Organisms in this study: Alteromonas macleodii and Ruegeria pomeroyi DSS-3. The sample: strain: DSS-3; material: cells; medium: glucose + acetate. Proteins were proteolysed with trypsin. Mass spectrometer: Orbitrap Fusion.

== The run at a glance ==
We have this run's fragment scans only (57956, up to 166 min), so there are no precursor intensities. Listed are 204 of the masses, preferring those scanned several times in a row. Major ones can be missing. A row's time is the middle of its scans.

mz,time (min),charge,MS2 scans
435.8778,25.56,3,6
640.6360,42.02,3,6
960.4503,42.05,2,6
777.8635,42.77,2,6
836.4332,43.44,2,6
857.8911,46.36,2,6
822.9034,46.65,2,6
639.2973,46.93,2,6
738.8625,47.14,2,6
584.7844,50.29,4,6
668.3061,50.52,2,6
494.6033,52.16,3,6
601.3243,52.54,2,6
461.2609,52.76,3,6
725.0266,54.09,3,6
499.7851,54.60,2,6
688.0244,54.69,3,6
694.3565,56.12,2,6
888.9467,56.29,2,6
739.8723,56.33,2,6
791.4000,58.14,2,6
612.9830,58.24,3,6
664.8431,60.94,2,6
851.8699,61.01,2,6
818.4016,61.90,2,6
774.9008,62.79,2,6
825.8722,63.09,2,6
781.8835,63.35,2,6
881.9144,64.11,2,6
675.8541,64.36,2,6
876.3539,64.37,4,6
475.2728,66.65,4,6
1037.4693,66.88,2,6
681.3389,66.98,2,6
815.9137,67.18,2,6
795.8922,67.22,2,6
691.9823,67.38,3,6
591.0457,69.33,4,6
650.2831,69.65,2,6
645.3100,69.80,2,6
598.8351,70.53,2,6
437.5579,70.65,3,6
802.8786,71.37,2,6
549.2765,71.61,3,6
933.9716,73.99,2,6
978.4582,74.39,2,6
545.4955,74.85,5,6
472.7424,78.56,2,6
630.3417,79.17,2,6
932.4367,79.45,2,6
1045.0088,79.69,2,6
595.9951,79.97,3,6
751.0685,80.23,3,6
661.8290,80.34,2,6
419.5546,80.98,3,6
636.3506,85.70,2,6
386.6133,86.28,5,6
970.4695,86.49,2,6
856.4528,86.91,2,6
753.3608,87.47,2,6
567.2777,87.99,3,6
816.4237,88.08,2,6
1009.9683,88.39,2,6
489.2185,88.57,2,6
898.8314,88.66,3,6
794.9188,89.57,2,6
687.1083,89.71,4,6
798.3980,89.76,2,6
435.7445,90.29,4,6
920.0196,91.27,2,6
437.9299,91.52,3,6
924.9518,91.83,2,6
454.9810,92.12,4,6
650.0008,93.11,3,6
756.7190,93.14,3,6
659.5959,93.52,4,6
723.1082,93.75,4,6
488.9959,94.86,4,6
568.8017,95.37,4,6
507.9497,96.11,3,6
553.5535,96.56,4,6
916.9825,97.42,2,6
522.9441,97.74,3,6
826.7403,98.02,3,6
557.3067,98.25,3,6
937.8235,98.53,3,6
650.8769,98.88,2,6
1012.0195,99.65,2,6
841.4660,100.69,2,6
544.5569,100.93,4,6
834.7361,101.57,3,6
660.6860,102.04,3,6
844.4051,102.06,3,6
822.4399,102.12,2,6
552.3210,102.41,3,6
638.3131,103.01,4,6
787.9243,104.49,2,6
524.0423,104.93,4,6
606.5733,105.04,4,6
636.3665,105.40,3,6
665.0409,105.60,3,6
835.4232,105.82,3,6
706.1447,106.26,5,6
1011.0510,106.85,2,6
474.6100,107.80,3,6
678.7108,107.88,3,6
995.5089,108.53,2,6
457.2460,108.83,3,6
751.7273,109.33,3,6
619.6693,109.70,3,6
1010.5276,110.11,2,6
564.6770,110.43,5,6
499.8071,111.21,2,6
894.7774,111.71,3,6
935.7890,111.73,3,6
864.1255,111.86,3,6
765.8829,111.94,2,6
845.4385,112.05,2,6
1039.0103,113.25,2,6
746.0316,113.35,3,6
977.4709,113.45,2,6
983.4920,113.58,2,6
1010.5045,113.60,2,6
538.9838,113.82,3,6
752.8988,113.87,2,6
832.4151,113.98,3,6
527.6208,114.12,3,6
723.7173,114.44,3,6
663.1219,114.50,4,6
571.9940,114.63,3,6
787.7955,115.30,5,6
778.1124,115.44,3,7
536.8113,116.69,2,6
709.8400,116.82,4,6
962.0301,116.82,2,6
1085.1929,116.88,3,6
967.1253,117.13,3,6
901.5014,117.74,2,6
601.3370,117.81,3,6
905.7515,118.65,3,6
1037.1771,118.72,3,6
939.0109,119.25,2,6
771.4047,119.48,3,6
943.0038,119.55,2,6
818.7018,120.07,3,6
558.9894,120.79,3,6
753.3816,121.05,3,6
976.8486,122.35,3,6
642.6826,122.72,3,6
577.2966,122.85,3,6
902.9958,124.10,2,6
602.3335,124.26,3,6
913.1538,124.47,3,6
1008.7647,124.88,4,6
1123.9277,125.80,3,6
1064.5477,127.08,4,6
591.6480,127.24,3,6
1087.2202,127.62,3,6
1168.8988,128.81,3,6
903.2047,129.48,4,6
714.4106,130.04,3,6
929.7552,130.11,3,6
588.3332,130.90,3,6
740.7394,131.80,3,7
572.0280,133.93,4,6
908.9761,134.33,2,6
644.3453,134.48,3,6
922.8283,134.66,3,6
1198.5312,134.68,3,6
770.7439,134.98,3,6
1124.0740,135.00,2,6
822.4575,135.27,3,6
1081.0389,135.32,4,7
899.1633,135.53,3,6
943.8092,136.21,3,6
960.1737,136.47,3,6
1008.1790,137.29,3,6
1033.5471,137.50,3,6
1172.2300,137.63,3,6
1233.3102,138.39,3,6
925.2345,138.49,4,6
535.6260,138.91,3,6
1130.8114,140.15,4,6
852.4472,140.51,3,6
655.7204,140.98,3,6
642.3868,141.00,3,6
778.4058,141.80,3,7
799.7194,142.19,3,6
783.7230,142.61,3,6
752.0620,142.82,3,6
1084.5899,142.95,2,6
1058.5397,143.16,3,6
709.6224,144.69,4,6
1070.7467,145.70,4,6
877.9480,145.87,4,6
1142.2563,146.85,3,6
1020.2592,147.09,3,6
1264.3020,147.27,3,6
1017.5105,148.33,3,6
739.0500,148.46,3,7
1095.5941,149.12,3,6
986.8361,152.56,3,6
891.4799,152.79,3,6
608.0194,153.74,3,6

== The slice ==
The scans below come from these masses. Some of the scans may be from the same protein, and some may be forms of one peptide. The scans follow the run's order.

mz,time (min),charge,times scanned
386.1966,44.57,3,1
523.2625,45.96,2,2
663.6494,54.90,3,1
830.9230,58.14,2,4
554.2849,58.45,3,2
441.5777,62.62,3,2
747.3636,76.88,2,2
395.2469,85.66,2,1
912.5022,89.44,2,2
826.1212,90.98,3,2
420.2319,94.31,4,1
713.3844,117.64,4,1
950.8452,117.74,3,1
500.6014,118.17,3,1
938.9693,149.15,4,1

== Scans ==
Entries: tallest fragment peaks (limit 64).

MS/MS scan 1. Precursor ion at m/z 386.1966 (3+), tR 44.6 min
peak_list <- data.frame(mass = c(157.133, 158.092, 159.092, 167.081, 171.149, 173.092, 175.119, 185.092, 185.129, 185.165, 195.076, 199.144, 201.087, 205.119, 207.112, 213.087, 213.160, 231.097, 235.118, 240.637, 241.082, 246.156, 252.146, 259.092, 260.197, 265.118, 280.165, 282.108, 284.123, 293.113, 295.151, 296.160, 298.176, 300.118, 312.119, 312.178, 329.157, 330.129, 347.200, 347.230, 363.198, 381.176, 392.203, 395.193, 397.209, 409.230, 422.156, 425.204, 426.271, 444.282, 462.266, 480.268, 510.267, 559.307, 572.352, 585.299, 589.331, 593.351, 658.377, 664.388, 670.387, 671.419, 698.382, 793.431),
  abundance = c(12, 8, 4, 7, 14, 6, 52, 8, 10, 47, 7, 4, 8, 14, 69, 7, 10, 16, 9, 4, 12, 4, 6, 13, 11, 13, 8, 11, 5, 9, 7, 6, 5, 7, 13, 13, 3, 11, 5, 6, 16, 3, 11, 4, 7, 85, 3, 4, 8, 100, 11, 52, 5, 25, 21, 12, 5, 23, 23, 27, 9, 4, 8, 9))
Interpreted peaks: {"158.092": "y1-NH3+", "175.119": "y1+", "205.119": "y3++", "207.112": "a2+", "240.637": "y4++", "295.151": "y2-NH3+", "312.119": "internal-EEA-H2O", "312.178": "y2+", "330.129": "internal-EEA", "392.203": "y3-NH3+", "409.230": "y3+", "422.156": "internal-YEE", "480.268": "y4+", "593.351": "y5+", "664.388": "y6+", "793.431": "y7+"}
Possible sequences:
1. AYEEALAPHR (99%)
Protein: Glutamate 5-kinase (proB, Q5LRY5)
Likely also present: IVDPSIK, 2+, precursor 386.23. Ions: b2+ 213.160, y2+ 260.197, y3+ 347.230, y4+ 444.282, y5+ 559.307, y6+ 658.377

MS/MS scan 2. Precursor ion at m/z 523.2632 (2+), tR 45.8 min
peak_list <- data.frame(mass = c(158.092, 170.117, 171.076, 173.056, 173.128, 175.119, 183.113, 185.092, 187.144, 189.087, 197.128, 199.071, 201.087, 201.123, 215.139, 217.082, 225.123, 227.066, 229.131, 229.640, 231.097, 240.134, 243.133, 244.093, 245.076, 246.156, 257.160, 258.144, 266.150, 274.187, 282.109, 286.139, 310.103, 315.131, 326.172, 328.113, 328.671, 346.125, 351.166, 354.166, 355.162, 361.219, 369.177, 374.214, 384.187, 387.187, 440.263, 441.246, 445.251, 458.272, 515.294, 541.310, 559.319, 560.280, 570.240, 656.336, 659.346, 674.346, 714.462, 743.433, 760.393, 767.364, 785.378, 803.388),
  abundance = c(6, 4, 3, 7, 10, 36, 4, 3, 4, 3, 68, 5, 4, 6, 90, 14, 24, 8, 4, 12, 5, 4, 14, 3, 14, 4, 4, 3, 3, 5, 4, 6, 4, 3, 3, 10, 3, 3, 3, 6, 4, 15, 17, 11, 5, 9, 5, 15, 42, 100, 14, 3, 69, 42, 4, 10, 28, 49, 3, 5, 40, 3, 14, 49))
Interpreted peaks: {"158.092": "y1-NH3+", "173.056": "b2+", "175.119": "y1+", "229.131": "y2-NH3+", "244.093": "internal-DAG", "246.156": "y2+", "258.144": "a3+", "286.139": "b3+", "315.131": "internal-DAGA", "369.177": "b4-H2O+", "374.214": "y4+", "387.187": "b4+", "445.251": "y5+", "560.280": "y6+", "659.346": "y7+", "760.393": "y8+"}
Possible sequences:
1. GDITVDAGAAR (90%)
Protein: Glutamate 5-kinase (proB, Q5LRY5)
Likely also present: ELEDTPSVR, 2+, precursor 523.26. Ions: b2+ 243.133, y2+ 274.187, y3+ 361.219, y4+ 458.272, y5+ 559.319, y6+ 674.346, y7+ 803.388

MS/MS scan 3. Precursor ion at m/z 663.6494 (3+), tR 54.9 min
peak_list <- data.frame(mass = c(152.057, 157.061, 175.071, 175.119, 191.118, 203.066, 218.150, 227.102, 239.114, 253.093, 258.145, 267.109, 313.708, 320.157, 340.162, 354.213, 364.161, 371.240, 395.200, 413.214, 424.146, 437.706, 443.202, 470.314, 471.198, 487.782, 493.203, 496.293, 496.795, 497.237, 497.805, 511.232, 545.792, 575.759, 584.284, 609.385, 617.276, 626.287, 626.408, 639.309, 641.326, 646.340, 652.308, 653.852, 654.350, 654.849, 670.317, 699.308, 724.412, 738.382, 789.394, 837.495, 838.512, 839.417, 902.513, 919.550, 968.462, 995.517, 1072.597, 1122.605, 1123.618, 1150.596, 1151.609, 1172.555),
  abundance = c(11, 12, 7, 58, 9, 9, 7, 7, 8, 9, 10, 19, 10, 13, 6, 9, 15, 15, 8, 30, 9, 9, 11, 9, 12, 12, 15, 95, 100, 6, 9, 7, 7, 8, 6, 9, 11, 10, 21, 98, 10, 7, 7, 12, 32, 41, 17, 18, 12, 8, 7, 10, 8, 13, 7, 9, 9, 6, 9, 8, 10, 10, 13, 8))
Interpreted peaks: {"175.071": "a2+", "203.066": "b2+", "258.145": "y2-H2O+", "320.157": "y5++", "340.162": "internal-TTH", "364.161": "internal-PEH", "395.200": "y3-H2O+", "413.214": "y3+", "437.706": "b8++", "443.202": "internal-THFG", "493.203": "internal-PEHE", "511.232": "b9++", "575.759": "b10++", "617.276": "b11-H2O++", "626.287": "b11++", "639.309": "y5+", "652.308": "b6-H2O+", "670.317": "b6+", "738.382": "y6+", "839.417": "y7+", "968.462": "y8+", "1172.555": "y10+"}
Possible sequences:
1. SDKTTHFGFETVPEHEK (99%)
Protein: Ubiquinone/menaquinone biosynthesis C-methyltransferase UbiE (ubiE, Q5LWU0)
Likely also present: FADHLDRVPVR, 2+, precursor 662.86. Ions: y1+ 175.119, y3+ 371.240, b4+ 471.198, b5+ 584.284, y5+ 626.408, b6+ 699.308, b10+ 1150.596

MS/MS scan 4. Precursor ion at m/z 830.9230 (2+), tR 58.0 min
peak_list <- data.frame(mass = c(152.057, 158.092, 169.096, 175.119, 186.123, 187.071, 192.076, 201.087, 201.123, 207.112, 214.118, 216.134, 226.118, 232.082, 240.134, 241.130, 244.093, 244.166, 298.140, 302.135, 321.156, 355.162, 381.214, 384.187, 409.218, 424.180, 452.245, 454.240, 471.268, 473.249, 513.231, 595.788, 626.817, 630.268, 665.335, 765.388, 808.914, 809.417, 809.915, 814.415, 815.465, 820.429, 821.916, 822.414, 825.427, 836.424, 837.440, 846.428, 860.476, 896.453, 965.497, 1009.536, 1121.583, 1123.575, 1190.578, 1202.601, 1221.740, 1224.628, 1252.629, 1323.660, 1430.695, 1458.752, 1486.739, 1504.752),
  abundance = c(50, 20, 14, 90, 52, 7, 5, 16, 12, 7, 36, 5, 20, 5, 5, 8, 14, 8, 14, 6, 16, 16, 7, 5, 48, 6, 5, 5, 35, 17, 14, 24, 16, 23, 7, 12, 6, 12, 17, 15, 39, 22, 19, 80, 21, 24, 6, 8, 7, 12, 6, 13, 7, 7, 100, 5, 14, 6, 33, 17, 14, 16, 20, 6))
Interpreted peaks: {"158.092": "y1-NH3+", "175.119": "y1+", "186.123": "a2+", "201.087": "internal-EA", "201.123": "internal-VT", "214.118": "b2+", "226.118": "internal-PQ", "244.093": "internal-NE", "298.140": "b3-NH3+", "321.156": "y2-NH3+", "355.162": "internal-PQE", "409.218": "y3+", "454.240": "b4-NH3+", "471.268": "b4+", "595.788": "y10++", "626.817": "b11++", "665.335": "y11-NH3++", "765.388": "y6+", "821.916": "precursor-H2O++", "822.414": "precursor-NH3++", "825.427": "b7+", "836.424": "y7+", "896.453": "b8+", "1009.536": "b9+", "1123.575": "b10+", "1190.578": "y10+", "1224.628": "a11+", "1252.629": "b11+", "1323.660": "b12+", "1430.695": "y12-NH3+", "1486.739": "b13+"}
Possible sequences:
1. NVTRPQEALNEAYR (99%)
Protein: Ubiquinone/menaquinone biosynthesis C-methyltransferase UbiE (ubiE, Q5LWU0)

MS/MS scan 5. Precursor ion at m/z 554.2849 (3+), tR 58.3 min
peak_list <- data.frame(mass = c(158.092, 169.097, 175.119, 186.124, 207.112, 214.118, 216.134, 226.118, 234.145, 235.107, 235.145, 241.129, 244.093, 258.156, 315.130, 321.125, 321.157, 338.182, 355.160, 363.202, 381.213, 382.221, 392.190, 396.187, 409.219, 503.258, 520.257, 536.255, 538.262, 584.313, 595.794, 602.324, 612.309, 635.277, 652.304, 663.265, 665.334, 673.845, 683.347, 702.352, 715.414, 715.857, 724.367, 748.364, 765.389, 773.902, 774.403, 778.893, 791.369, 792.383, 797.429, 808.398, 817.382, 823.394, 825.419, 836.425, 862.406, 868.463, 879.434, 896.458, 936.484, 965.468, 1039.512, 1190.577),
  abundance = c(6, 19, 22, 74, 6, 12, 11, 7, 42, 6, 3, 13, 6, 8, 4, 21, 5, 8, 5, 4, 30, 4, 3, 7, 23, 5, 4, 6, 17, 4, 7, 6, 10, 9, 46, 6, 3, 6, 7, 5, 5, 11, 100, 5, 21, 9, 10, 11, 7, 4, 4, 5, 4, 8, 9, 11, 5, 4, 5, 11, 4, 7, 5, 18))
The same neutral mass as scan 4, in a different charge state and at about the same time. Shared peaks include that scan's b7+, b8+, y1+, y3+, y6+, y7+, y10+ and y10++.
Interpreted peaks: {"158.092": "y1-NH3+", "175.119": "y1+", "186.124": "a2+", "207.112": "internal-AY-CO", "214.118": "b2+", "226.118": "internal-PQ", "235.107": "internal-AY", "244.093": "internal-NE", "258.156": "internal-TR", "315.130": "internal-NEA", "321.157": "y2-NH3+", "338.182": "y2+", "355.160": "internal-PQE", "382.221": "internal-RPQ", "392.190": "y3-NH3+", "409.219": "y3+", "538.262": "y4+", "595.794": "y10++", "635.277": "y5-NH3+", "652.304": "y5+", "665.334": "y11-NH3++", "673.845": "y11++", "715.857": "y12-NH3++", "724.367": "y12++", "748.364": "y6-NH3+", "765.389": "y6+", "773.902": "y13++", "774.403": "y13++ M+1", "797.429": "a7+", "808.398": "b7-NH3+", "825.419": "b7+", "836.425": "y7+", "868.463": "a8+", "879.434": "b8-NH3+", "896.458": "b8+", "965.468": "y8+", "1190.577": "y10+"}
Possible sequences:
1. NVTRPQEALNEAYR (99%)
Protein: Ubiquinone/menaquinone biosynthesis C-methyltransferase UbiE (ubiE, Q5LWU0)

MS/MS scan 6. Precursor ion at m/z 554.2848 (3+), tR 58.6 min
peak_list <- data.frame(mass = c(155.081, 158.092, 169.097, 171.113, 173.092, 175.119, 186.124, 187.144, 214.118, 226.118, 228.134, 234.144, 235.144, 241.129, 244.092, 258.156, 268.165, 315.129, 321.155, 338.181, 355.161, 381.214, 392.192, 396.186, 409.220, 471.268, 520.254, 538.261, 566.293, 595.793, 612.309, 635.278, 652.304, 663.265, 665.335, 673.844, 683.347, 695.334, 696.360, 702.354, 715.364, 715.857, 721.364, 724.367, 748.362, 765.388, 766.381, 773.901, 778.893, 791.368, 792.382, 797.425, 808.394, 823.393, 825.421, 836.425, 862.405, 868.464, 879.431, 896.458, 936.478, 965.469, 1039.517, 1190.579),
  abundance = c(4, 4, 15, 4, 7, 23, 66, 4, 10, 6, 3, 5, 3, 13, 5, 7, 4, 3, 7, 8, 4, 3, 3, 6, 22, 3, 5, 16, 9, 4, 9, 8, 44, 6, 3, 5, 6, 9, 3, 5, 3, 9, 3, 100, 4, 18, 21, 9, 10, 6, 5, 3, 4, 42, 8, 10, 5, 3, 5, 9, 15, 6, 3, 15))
Same precursor as scan 5 and at about the same time. Shared peaks include scan 5's y6+, y7+, y8+, y10+, y10++, y11++, y12++ and y13++.
Interpreted peaks: {"158.092": "y1-NH3+", "175.119": "y1+", "186.124": "a2+", "214.118": "b2+", "226.118": "internal-PQ", "228.134": "internal-LN", "244.092": "internal-NE", "258.156": "internal-TR", "315.129": "internal-NEA", "321.155": "y2-NH3+", "338.181": "y2+", "355.161": "internal-PQE", "392.192": "y3-NH3+", "409.220": "y3+", "471.268": "b4+", "520.254": "y4-H2O+", "538.261": "y4+", "595.793": "y10++", "635.278": "y5-NH3+", "652.304": "y5+", "665.335": "y11-NH3++", "673.844": "y11++", "715.364": "y12-H2O++", "715.857": "y12-NH3++", "724.367": "y12++", "748.362": "y6-NH3+", "765.388": "y6+", "773.901": "y13++", "797.425": "a7+", "808.394": "b7-NH3+", "825.421": "b7+", "836.425": "y7+", "868.464": "a8+", "879.431": "b8-NH3+", "896.458": "b8+", "965.469": "y8+", "1190.579": "y10+"}
Possible sequences:
1. NVTRPQEALNEAYR (99%)
Protein: Ubiquinone/menaquinone biosynthesis C-methyltransferase UbiE (ubiE, Q5LWU0)

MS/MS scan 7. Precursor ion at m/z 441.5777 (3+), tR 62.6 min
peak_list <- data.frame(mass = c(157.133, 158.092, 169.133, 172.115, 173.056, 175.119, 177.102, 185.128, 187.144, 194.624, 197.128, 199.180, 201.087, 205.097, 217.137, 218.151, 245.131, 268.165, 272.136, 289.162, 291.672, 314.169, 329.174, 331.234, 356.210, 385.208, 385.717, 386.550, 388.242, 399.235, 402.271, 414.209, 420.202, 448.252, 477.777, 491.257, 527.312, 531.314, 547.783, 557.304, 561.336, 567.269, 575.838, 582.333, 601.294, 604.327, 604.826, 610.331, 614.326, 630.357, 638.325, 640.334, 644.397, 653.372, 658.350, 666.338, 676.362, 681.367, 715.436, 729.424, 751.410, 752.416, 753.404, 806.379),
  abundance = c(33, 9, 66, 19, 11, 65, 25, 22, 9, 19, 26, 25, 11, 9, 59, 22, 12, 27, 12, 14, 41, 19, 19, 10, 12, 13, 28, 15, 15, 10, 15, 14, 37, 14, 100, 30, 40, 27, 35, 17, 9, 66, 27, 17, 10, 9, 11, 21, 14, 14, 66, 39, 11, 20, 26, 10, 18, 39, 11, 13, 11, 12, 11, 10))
Interpreted peaks: {"158.092": "y1-NH3+", "173.056": "b2+", "175.119": "y1+", "194.624": "y3++", "268.165": "internal-PVA", "329.174": "y6++", "385.717": "y7++", "388.242": "y3+", "477.777": "y9++", "527.312": "y10++", "575.838": "y11++", "752.416": "y7-H2O+", "753.404": "y7-NH3+"}
Possible sequences:
1. GDPVAILGPDGRR (99%)
Protein: Glutamate 5-kinase (proB, Q5LRY5)

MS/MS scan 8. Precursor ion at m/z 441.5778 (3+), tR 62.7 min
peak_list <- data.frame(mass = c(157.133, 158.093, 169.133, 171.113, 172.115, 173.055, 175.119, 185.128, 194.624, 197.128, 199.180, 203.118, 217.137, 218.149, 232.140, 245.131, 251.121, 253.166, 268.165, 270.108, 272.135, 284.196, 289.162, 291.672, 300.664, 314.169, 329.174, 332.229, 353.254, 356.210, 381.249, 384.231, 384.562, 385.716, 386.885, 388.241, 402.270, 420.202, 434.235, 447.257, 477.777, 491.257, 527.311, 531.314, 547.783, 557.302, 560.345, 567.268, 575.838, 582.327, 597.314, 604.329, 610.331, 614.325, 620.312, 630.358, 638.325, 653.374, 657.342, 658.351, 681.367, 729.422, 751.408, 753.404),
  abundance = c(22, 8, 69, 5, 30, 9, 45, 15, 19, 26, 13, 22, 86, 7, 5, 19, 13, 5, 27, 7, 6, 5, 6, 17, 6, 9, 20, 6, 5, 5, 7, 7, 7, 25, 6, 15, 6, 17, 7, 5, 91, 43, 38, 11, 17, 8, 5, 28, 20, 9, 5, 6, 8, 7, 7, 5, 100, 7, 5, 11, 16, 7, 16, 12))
The same precursor as scan 7 and at about the same time. The peaks in common include that scan's y1+, y3+, y3++, y6++, y7++, y9++, y10++ and y11++.
Interpreted peaks: {"158.093": "y1-NH3+", "173.055": "b2+", "175.119": "y1+", "194.624": "y3++", "268.165": "internal-PVA", "270.108": "b3+", "284.196": "internal-VAI", "300.664": "y5++", "329.174": "y6++", "381.249": "internal-PVAI", "384.231": "y11+++", "384.562": "y11+++ M+1", "385.716": "y7++", "388.241": "y3+", "477.777": "y9++", "527.311": "y10++", "575.838": "y11++", "657.342": "y6+", "753.404": "y7-NH3+"}
Possible sequences:
1. GDPVAILGPDGRR (99%)
Protein: Glutamate 5-kinase (proB, Q5LRY5)

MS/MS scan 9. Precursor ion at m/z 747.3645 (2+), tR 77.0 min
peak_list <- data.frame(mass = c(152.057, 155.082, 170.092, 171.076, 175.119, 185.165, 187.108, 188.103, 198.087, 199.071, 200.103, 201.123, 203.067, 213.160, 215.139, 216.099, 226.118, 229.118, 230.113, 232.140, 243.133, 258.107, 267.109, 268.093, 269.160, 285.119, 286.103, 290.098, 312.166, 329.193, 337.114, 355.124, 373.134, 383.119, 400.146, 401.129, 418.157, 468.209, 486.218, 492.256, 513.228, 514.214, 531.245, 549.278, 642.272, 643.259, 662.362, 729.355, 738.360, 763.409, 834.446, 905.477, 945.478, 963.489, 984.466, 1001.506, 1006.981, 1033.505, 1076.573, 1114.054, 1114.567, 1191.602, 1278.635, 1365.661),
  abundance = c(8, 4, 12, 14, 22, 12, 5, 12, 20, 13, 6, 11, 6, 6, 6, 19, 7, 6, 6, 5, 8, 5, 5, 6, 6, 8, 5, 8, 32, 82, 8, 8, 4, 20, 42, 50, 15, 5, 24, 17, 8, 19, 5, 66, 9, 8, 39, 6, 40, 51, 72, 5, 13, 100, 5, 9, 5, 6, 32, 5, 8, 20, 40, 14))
Interpreted peaks: {"155.082": "internal-PG", "175.119": "y1+", "188.103": "a2+", "198.087": "b2-H2O+", "199.071": "b2-NH3+", "201.123": "internal-DI-CO", "203.067": "internal-SD", "215.139": "internal-TL", "216.099": "b2+", "229.118": "internal-DI", "232.140": "y2+", "243.133": "internal-IE", "285.119": "b3-H2O+", "286.103": "b3-NH3+", "290.098": "internal-SSD", "312.166": "y3-NH3+", "329.193": "y3+", "400.146": "b4-H2O+", "401.129": "b4-NH3+", "418.157": "b4+", "492.256": "y4+", "513.228": "b5-H2O+", "514.214": "b5-NH3+", "531.245": "b5+", "549.278": "y5+", "642.272": "b6-H2O+", "643.259": "b6-NH3+", "662.362": "y6+", "738.360": "precursor-H2O++", "763.409": "y7+", "834.446": "y8+", "945.478": "y9-H2O+", "963.489": "y9+", "984.466": "b10-H2O+", "1076.573": "y10+", "1191.602": "y11+", "1278.635": "y12+", "1365.661": "y13+"}
Possible sequences:
1. QSSDIEATLGYPGR (99%)
Protein: Glutamate 5-kinase (proB, Q5LRY5)

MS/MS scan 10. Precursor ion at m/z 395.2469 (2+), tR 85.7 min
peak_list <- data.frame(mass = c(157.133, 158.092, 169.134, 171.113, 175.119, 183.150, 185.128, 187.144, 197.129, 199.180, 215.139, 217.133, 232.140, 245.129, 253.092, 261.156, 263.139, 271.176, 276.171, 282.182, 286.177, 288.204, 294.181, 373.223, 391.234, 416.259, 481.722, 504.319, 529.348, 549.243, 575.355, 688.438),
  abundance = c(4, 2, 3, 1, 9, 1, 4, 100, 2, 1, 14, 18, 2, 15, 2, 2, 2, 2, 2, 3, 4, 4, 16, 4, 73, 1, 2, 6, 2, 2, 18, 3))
Interpreted peaks: {"157.133": "internal-LA-CO", "185.128": "internal-LA", "187.144": "a2+", "197.129": "b2-H2O+", "215.139": "b2+", "217.133": "internal-PF-CO", "245.129": "internal-PF", "276.171": "y2-H2O+", "282.182": "internal-ALP", "286.177": "b3+", "294.181": "y2+", "373.223": "y3-H2O+", "391.234": "y3+", "504.319": "y4+", "575.355": "y5+", "688.438": "y6+"}
Possible sequences:
1. TLALPFK (99%)
Protein: Peptidase, family S49 (SPO3640, Q5LMC4)

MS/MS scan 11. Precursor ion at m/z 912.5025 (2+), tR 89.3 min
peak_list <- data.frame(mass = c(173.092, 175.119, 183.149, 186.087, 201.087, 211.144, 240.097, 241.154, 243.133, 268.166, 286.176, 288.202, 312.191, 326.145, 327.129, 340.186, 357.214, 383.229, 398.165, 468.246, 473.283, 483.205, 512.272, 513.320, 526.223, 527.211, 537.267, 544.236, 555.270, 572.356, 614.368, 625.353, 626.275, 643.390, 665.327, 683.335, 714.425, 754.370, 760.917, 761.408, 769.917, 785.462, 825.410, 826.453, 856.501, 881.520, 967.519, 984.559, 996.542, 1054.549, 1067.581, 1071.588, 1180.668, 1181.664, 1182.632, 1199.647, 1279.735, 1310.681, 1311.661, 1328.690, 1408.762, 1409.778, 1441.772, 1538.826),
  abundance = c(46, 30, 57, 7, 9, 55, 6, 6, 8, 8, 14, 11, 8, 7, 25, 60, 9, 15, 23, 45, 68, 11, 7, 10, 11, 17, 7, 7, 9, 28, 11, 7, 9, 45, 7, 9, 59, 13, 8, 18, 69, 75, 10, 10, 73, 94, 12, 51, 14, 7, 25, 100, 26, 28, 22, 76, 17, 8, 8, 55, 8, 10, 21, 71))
Interpreted peaks: {"173.092": "b2+", "175.119": "y1+", "183.149": "internal-LP-CO", "211.144": "internal-LP", "243.133": "internal-LE", "268.166": "b3-H2O+", "286.176": "b3+", "288.202": "y2+", "340.186": "internal-PLE", "383.229": "b4+", "468.246": "internal-PLEQ", "473.283": "y4+", "572.356": "y5+", "625.353": "b6+", "643.390": "y6+", "683.335": "internal-PLEQSQ", "714.425": "y7+", "760.917": "y15-H2O++", "761.408": "y15-NH3++", "769.917": "y15++", "785.462": "y8+", "826.453": "y16++", "856.501": "y9+", "984.559": "y10+", "1071.588": "y11+", "1182.632": "y12-NH3+", "1199.647": "y12+", "1310.681": "y13-H2O+", "1311.661": "y13-NH3+", "1328.690": "y13+", "1441.772": "y14+", "1538.826": "y15+"}
Possible sequences:
1. TALPLEQSQAAAAVGQIR (99%)
Protein: Glutamate 5-kinase (proB, Q5LRY5)
Likely also present: QGSAAEVLADPAVTPLGAR, 2+, precursor 911.99. Ions: b2+ 186.087, b6+ 544.236, y9+ 881.520, y10+ 996.542, y11+ 1067.581, y12+ 1180.668, y13+ 1279.735

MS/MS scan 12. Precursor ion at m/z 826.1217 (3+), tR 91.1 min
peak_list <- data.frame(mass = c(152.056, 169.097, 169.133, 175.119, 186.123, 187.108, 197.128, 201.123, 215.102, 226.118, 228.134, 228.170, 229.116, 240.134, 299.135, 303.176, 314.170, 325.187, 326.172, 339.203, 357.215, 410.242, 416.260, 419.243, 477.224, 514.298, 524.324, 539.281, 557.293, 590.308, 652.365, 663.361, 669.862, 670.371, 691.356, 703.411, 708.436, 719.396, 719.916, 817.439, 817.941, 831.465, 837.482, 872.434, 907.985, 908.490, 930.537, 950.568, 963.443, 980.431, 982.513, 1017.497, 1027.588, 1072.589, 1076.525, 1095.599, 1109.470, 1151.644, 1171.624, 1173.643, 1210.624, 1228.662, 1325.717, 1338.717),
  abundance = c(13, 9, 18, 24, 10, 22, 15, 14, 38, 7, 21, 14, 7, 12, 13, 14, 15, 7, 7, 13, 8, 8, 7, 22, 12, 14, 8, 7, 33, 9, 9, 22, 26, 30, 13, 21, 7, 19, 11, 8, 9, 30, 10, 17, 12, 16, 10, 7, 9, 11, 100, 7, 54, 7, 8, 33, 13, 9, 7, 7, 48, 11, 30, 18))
Interpreted peaks: {"169.097": "b2-NH3+", "175.119": "y1+", "186.123": "b2+", "240.134": "internal-PAA", "299.135": "internal-NSP", "303.176": "y3+", "325.187": "internal-PVQ", "339.203": "internal-PAAV", "410.242": "b9-H2O++", "416.260": "y4+", "419.243": "b9++", "514.298": "y10++", "524.324": "b6+", "663.361": "y14++", "703.411": "y7+", "708.436": "b8+", "831.465": "y8+", "837.482": "b9+", "930.537": "y9+", "950.568": "b10+", "1027.588": "y10+", "1151.644": "b12+", "1228.662": "y13+", "1325.717": "y14+"}
Possible sequences:
1. GKPAAVALEINSPGGSPVQSSLIGAR (99%)
Protein: Peptidase, family S49 (SPO3640, Q5LMC4)
Likely also present: DVVKDLPTHLDLMR, 2+, precursor 826.45. Ions: b2+ 215.102, b3+ 314.170, b5+ 557.293, y8+ 982.513, y9+ 1095.599, y10+ 1210.624, y11+ 1338.717

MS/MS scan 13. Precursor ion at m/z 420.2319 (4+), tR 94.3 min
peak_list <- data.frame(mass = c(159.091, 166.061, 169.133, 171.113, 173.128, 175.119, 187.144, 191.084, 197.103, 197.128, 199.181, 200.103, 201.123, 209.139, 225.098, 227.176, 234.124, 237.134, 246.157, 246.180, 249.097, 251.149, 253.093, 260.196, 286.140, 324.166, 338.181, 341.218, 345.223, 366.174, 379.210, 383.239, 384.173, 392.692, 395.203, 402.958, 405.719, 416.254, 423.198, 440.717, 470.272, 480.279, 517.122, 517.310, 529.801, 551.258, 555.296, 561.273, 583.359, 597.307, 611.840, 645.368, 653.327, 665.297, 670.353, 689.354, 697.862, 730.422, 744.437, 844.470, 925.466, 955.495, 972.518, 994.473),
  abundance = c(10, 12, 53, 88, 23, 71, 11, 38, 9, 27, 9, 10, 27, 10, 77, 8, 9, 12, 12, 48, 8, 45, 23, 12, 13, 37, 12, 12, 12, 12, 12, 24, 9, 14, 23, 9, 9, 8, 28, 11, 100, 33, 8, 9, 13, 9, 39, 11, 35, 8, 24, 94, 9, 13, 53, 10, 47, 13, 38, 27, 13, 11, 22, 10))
Interpreted peaks: {"171.113": "b2+", "246.180": "y2+", "286.140": "internal-LGD", "324.166": "internal-SHV", "338.181": "internal-ISH", "341.218": "b4+", "366.174": "internal-DIH", "379.210": "internal-IHQ", "383.239": "y3+", "423.198": "internal-GDIH", "470.272": "y4+", "555.296": "y9++", "583.359": "y5+", "611.840": "y10++", "689.354": "y12-NH3++", "697.862": "y12++", "730.422": "y6+", "844.470": "y7+", "955.495": "y8-NH3+", "972.518": "y8+"}
Possible sequences:
1. GLLGDIHQNFISHVK (99%)
Protein: Peptidase, family S49 (SPO3640, Q5LMC4)

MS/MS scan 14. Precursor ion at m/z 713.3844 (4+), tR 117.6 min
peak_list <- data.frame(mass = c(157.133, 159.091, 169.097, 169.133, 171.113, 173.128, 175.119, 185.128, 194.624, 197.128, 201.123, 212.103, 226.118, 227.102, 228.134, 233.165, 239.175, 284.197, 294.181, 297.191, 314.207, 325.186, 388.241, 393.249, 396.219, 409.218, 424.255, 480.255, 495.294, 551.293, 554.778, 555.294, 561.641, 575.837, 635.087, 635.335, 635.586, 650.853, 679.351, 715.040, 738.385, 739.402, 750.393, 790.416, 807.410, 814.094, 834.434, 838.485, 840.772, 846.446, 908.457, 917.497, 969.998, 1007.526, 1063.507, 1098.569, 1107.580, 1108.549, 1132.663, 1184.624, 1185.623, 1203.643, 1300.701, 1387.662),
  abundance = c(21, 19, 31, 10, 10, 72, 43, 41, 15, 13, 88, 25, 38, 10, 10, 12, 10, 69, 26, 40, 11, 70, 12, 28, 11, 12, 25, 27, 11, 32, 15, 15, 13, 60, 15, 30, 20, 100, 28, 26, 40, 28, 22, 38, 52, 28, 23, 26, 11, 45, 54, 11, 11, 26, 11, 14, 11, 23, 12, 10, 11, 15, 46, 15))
Against scan 8, the neutral mass is about 1527.80 Da heavier. The peaks in common include scan 8's y1+, y3+, y3++ and y11++.
Interpreted peaks: {"173.128": "a2+", "175.119": "y1+", "194.624": "y3++", "201.123": "b2+", "226.118": "internal-PAG", "228.134": "internal-AGV", "314.207": "b3+", "325.186": "internal-PAGV", "388.241": "y3+", "393.249": "b4-H2O+", "561.641": "y16+++", "575.837": "y11++", "635.087": "y26++++", "635.335": "y26++++ M+1", "635.586": "y26++++ M+2", "738.385": "y22+++", "790.416": "y24+++", "814.094": "y25+++", "846.446": "y26+++", "969.998": "y19-NH3++", "1098.569": "y22-NH3++", "1132.663": "y11-H2O+"}
Possible sequences:
1. SLLPAGVASVTGDFGRGDPVAILGPDGRR (90%)
Protein: Glutamate 5-kinase (proB, Q5LRY5)
Likely also present: AIVMPNLVPPVVTGAQAAAYR, 3+, precursor 713.40. Ions: b2+ 185.128, b3+ 284.197, y3+ 409.218, y4+ 480.255, y5+ 551.293, y6+ 679.351, y7+ 750.393, y8+ 807.410, b8+ 838.485, y9+ 908.457, y10+ 1007.526, y12+ 1203.643, y13+ 1300.701

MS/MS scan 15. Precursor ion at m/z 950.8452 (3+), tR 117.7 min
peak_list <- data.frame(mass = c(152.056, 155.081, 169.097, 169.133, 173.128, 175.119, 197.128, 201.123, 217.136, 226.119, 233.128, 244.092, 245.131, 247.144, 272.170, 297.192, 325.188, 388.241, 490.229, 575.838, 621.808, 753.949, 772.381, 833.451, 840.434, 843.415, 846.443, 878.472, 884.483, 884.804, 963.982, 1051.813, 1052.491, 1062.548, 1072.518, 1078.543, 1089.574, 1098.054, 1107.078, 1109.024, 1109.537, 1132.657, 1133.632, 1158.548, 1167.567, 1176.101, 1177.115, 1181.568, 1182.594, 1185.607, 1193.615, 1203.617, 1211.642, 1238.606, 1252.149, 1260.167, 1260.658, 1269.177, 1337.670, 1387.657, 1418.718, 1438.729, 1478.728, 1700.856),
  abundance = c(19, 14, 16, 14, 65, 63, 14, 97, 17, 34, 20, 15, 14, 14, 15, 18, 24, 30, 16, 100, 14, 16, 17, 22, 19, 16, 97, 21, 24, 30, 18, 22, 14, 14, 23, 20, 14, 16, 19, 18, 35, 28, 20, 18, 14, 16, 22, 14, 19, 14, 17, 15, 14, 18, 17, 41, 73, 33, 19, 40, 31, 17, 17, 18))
The same neutral mass as scan 14, at another charge and at about the same time. Recurring here: that scan's b2+, y1+, y3+, y11++ and y26+++.
Interpreted peaks: {"155.081": "internal-GP", "169.097": "internal-PA", "169.133": "internal-PV-CO", "173.128": "a2+", "175.119": "y1+", "197.128": "internal-PV", "201.123": "b2+", "226.119": "internal-PAG", "325.188": "internal-PAGV", "388.241": "y3+", "575.838": "y11++", "833.451": "y16-NH3++", "846.443": "y26+++", "1062.548": "y21-H2O++", "1107.078": "y22++", "1132.657": "y11-H2O+", "1133.632": "y11-NH3+", "1211.642": "y25-H2O++", "1252.149": "b27-NH3++", "1260.167": "y26-H2O++", "1260.658": "b27++", "1700.856": "b18+"}
Possible sequences:
1. SLLPAGVASVTGDFGRGDPVAILGPDGRR (90%)
Protein: Glutamate 5-kinase (proB, Q5LRY5)

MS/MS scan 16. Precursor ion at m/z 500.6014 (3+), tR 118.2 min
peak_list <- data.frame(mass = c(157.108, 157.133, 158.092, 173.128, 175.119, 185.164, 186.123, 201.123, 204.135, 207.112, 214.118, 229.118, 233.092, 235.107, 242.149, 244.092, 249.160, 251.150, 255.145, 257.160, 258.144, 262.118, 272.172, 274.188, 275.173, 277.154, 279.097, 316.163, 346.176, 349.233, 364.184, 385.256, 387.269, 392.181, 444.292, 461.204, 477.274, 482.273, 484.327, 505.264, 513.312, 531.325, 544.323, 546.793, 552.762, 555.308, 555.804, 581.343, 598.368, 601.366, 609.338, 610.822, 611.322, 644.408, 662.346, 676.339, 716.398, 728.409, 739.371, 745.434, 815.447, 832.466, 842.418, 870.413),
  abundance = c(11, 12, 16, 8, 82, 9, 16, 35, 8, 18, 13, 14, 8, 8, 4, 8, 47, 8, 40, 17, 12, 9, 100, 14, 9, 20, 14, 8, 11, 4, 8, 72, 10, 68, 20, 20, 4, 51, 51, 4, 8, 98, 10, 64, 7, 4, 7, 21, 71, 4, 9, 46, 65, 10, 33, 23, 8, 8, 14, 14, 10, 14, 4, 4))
Interpreted peaks: {"157.108": "y1-H2O+", "158.092": "y1-NH3+", "175.119": "y1+", "186.123": "internal-NV-CO", "201.123": "internal-DL-CO", "207.112": "internal-SF-CO", "214.118": "internal-NV", "229.118": "internal-DL", "235.107": "internal-SF", "249.160": "a2+", "255.145": "y2-NH3+", "262.118": "internal-FN", "272.172": "y2+", "277.154": "b2+", "279.097": "internal-YD", "364.184": "a3+", "385.256": "y3+", "392.181": "b3+", "477.274": "a4+", "484.327": "y4+", "505.264": "b4+", "581.343": "y5-NH3+", "598.368": "y5+", "728.409": "y6-NH3+", "745.434": "y6+", "815.447": "y7-NH3+", "832.466": "y7+"}
Possible sequences:
1. LYDLYSFNVIPR (99%)
Protein: Ubiquinone/menaquinone biosynthesis C-methyltransferase UbiE (ubiE, Q5LWU0)
Likely also present: RPIDPERIDQMISGIVR, 4+, precursor 499.53. Ions: y2+ 274.188, y3+ 387.269, y4+ 444.292, b4+ 482.273, y5+ 531.325, y6+ 644.408

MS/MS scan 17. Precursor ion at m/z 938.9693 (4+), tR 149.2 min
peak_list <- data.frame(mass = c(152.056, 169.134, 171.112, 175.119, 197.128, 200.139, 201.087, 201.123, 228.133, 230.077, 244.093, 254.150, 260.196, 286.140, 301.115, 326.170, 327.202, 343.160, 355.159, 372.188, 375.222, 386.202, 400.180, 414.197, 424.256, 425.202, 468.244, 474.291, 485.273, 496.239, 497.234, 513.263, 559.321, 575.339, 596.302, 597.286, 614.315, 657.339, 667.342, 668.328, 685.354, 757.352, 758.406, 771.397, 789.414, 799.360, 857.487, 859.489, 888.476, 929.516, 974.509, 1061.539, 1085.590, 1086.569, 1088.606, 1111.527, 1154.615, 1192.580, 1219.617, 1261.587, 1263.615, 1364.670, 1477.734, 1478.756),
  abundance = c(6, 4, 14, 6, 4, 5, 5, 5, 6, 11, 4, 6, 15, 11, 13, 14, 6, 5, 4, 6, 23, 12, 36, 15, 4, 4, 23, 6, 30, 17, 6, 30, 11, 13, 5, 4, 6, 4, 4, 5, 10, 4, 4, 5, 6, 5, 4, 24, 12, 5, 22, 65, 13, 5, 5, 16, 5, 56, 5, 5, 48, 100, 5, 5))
Interpreted peaks: -
Possible sequences: none found

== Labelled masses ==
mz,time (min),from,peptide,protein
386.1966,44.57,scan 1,AYEEALAPHR,proB
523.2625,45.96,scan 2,GDITVDAGAAR,proB
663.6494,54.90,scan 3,SDKTTHFGFETVPEHEK,ubiE
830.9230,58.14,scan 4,NVTRPQEALNEAYR,ubiE
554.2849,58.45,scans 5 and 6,NVTRPQEALNEAYR,ubiE
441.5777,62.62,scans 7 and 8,GDPVAILGPDGRR,proB
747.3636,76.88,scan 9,QSSDIEATLGYPGR,proB
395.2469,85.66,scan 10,TLALPFK,"Peptidase, family S49 (Q5LMC4)"
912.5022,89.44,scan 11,TALPLEQSQAAAAVGQIR,proB
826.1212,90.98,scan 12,GKPAAVALEINSPGGSPVQSSLIGAR,"Peptidase, family S49 (Q5LMC4)"
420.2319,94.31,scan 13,GLLGDIHQNFISHVK,"Peptidase, family S49 (Q5LMC4)"
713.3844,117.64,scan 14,SLLPAGVASVTGDFGRGDPVAILGPDGRR,proB
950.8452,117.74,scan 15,SLLPAGVASVTGDFGRGDPVAILGPDGRR,proB
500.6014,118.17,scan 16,LYDLYSFNVIPR,ubiE
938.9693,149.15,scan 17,unknown,-

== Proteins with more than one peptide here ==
- Scans 1, 2, 7, 8, 9, 11, 14 and 15: 6 peptides of Glutamate 5-kinase (proB, Q5LRY5). These scans cover residues 69-86, 90-99, 279-289, 296-324 and 344-357 of its 368 residues.
- Scans 3, 4, 5, 6 and 16: 3 peptides of Ubiquinone/menaquinone biosynthesis C-methyltransferase UbiE (ubiE, Q5LWU0). These scans cover residues 12-28, 151-164 and 188-199 of its 257 residues.
- Scans 10, 12 and 13: 3 peptides of Peptidase, family S49 (SPO3640, Q5LMC4). These scans cover residues 18-24, 63-88 and 181-195 of its 281 residues.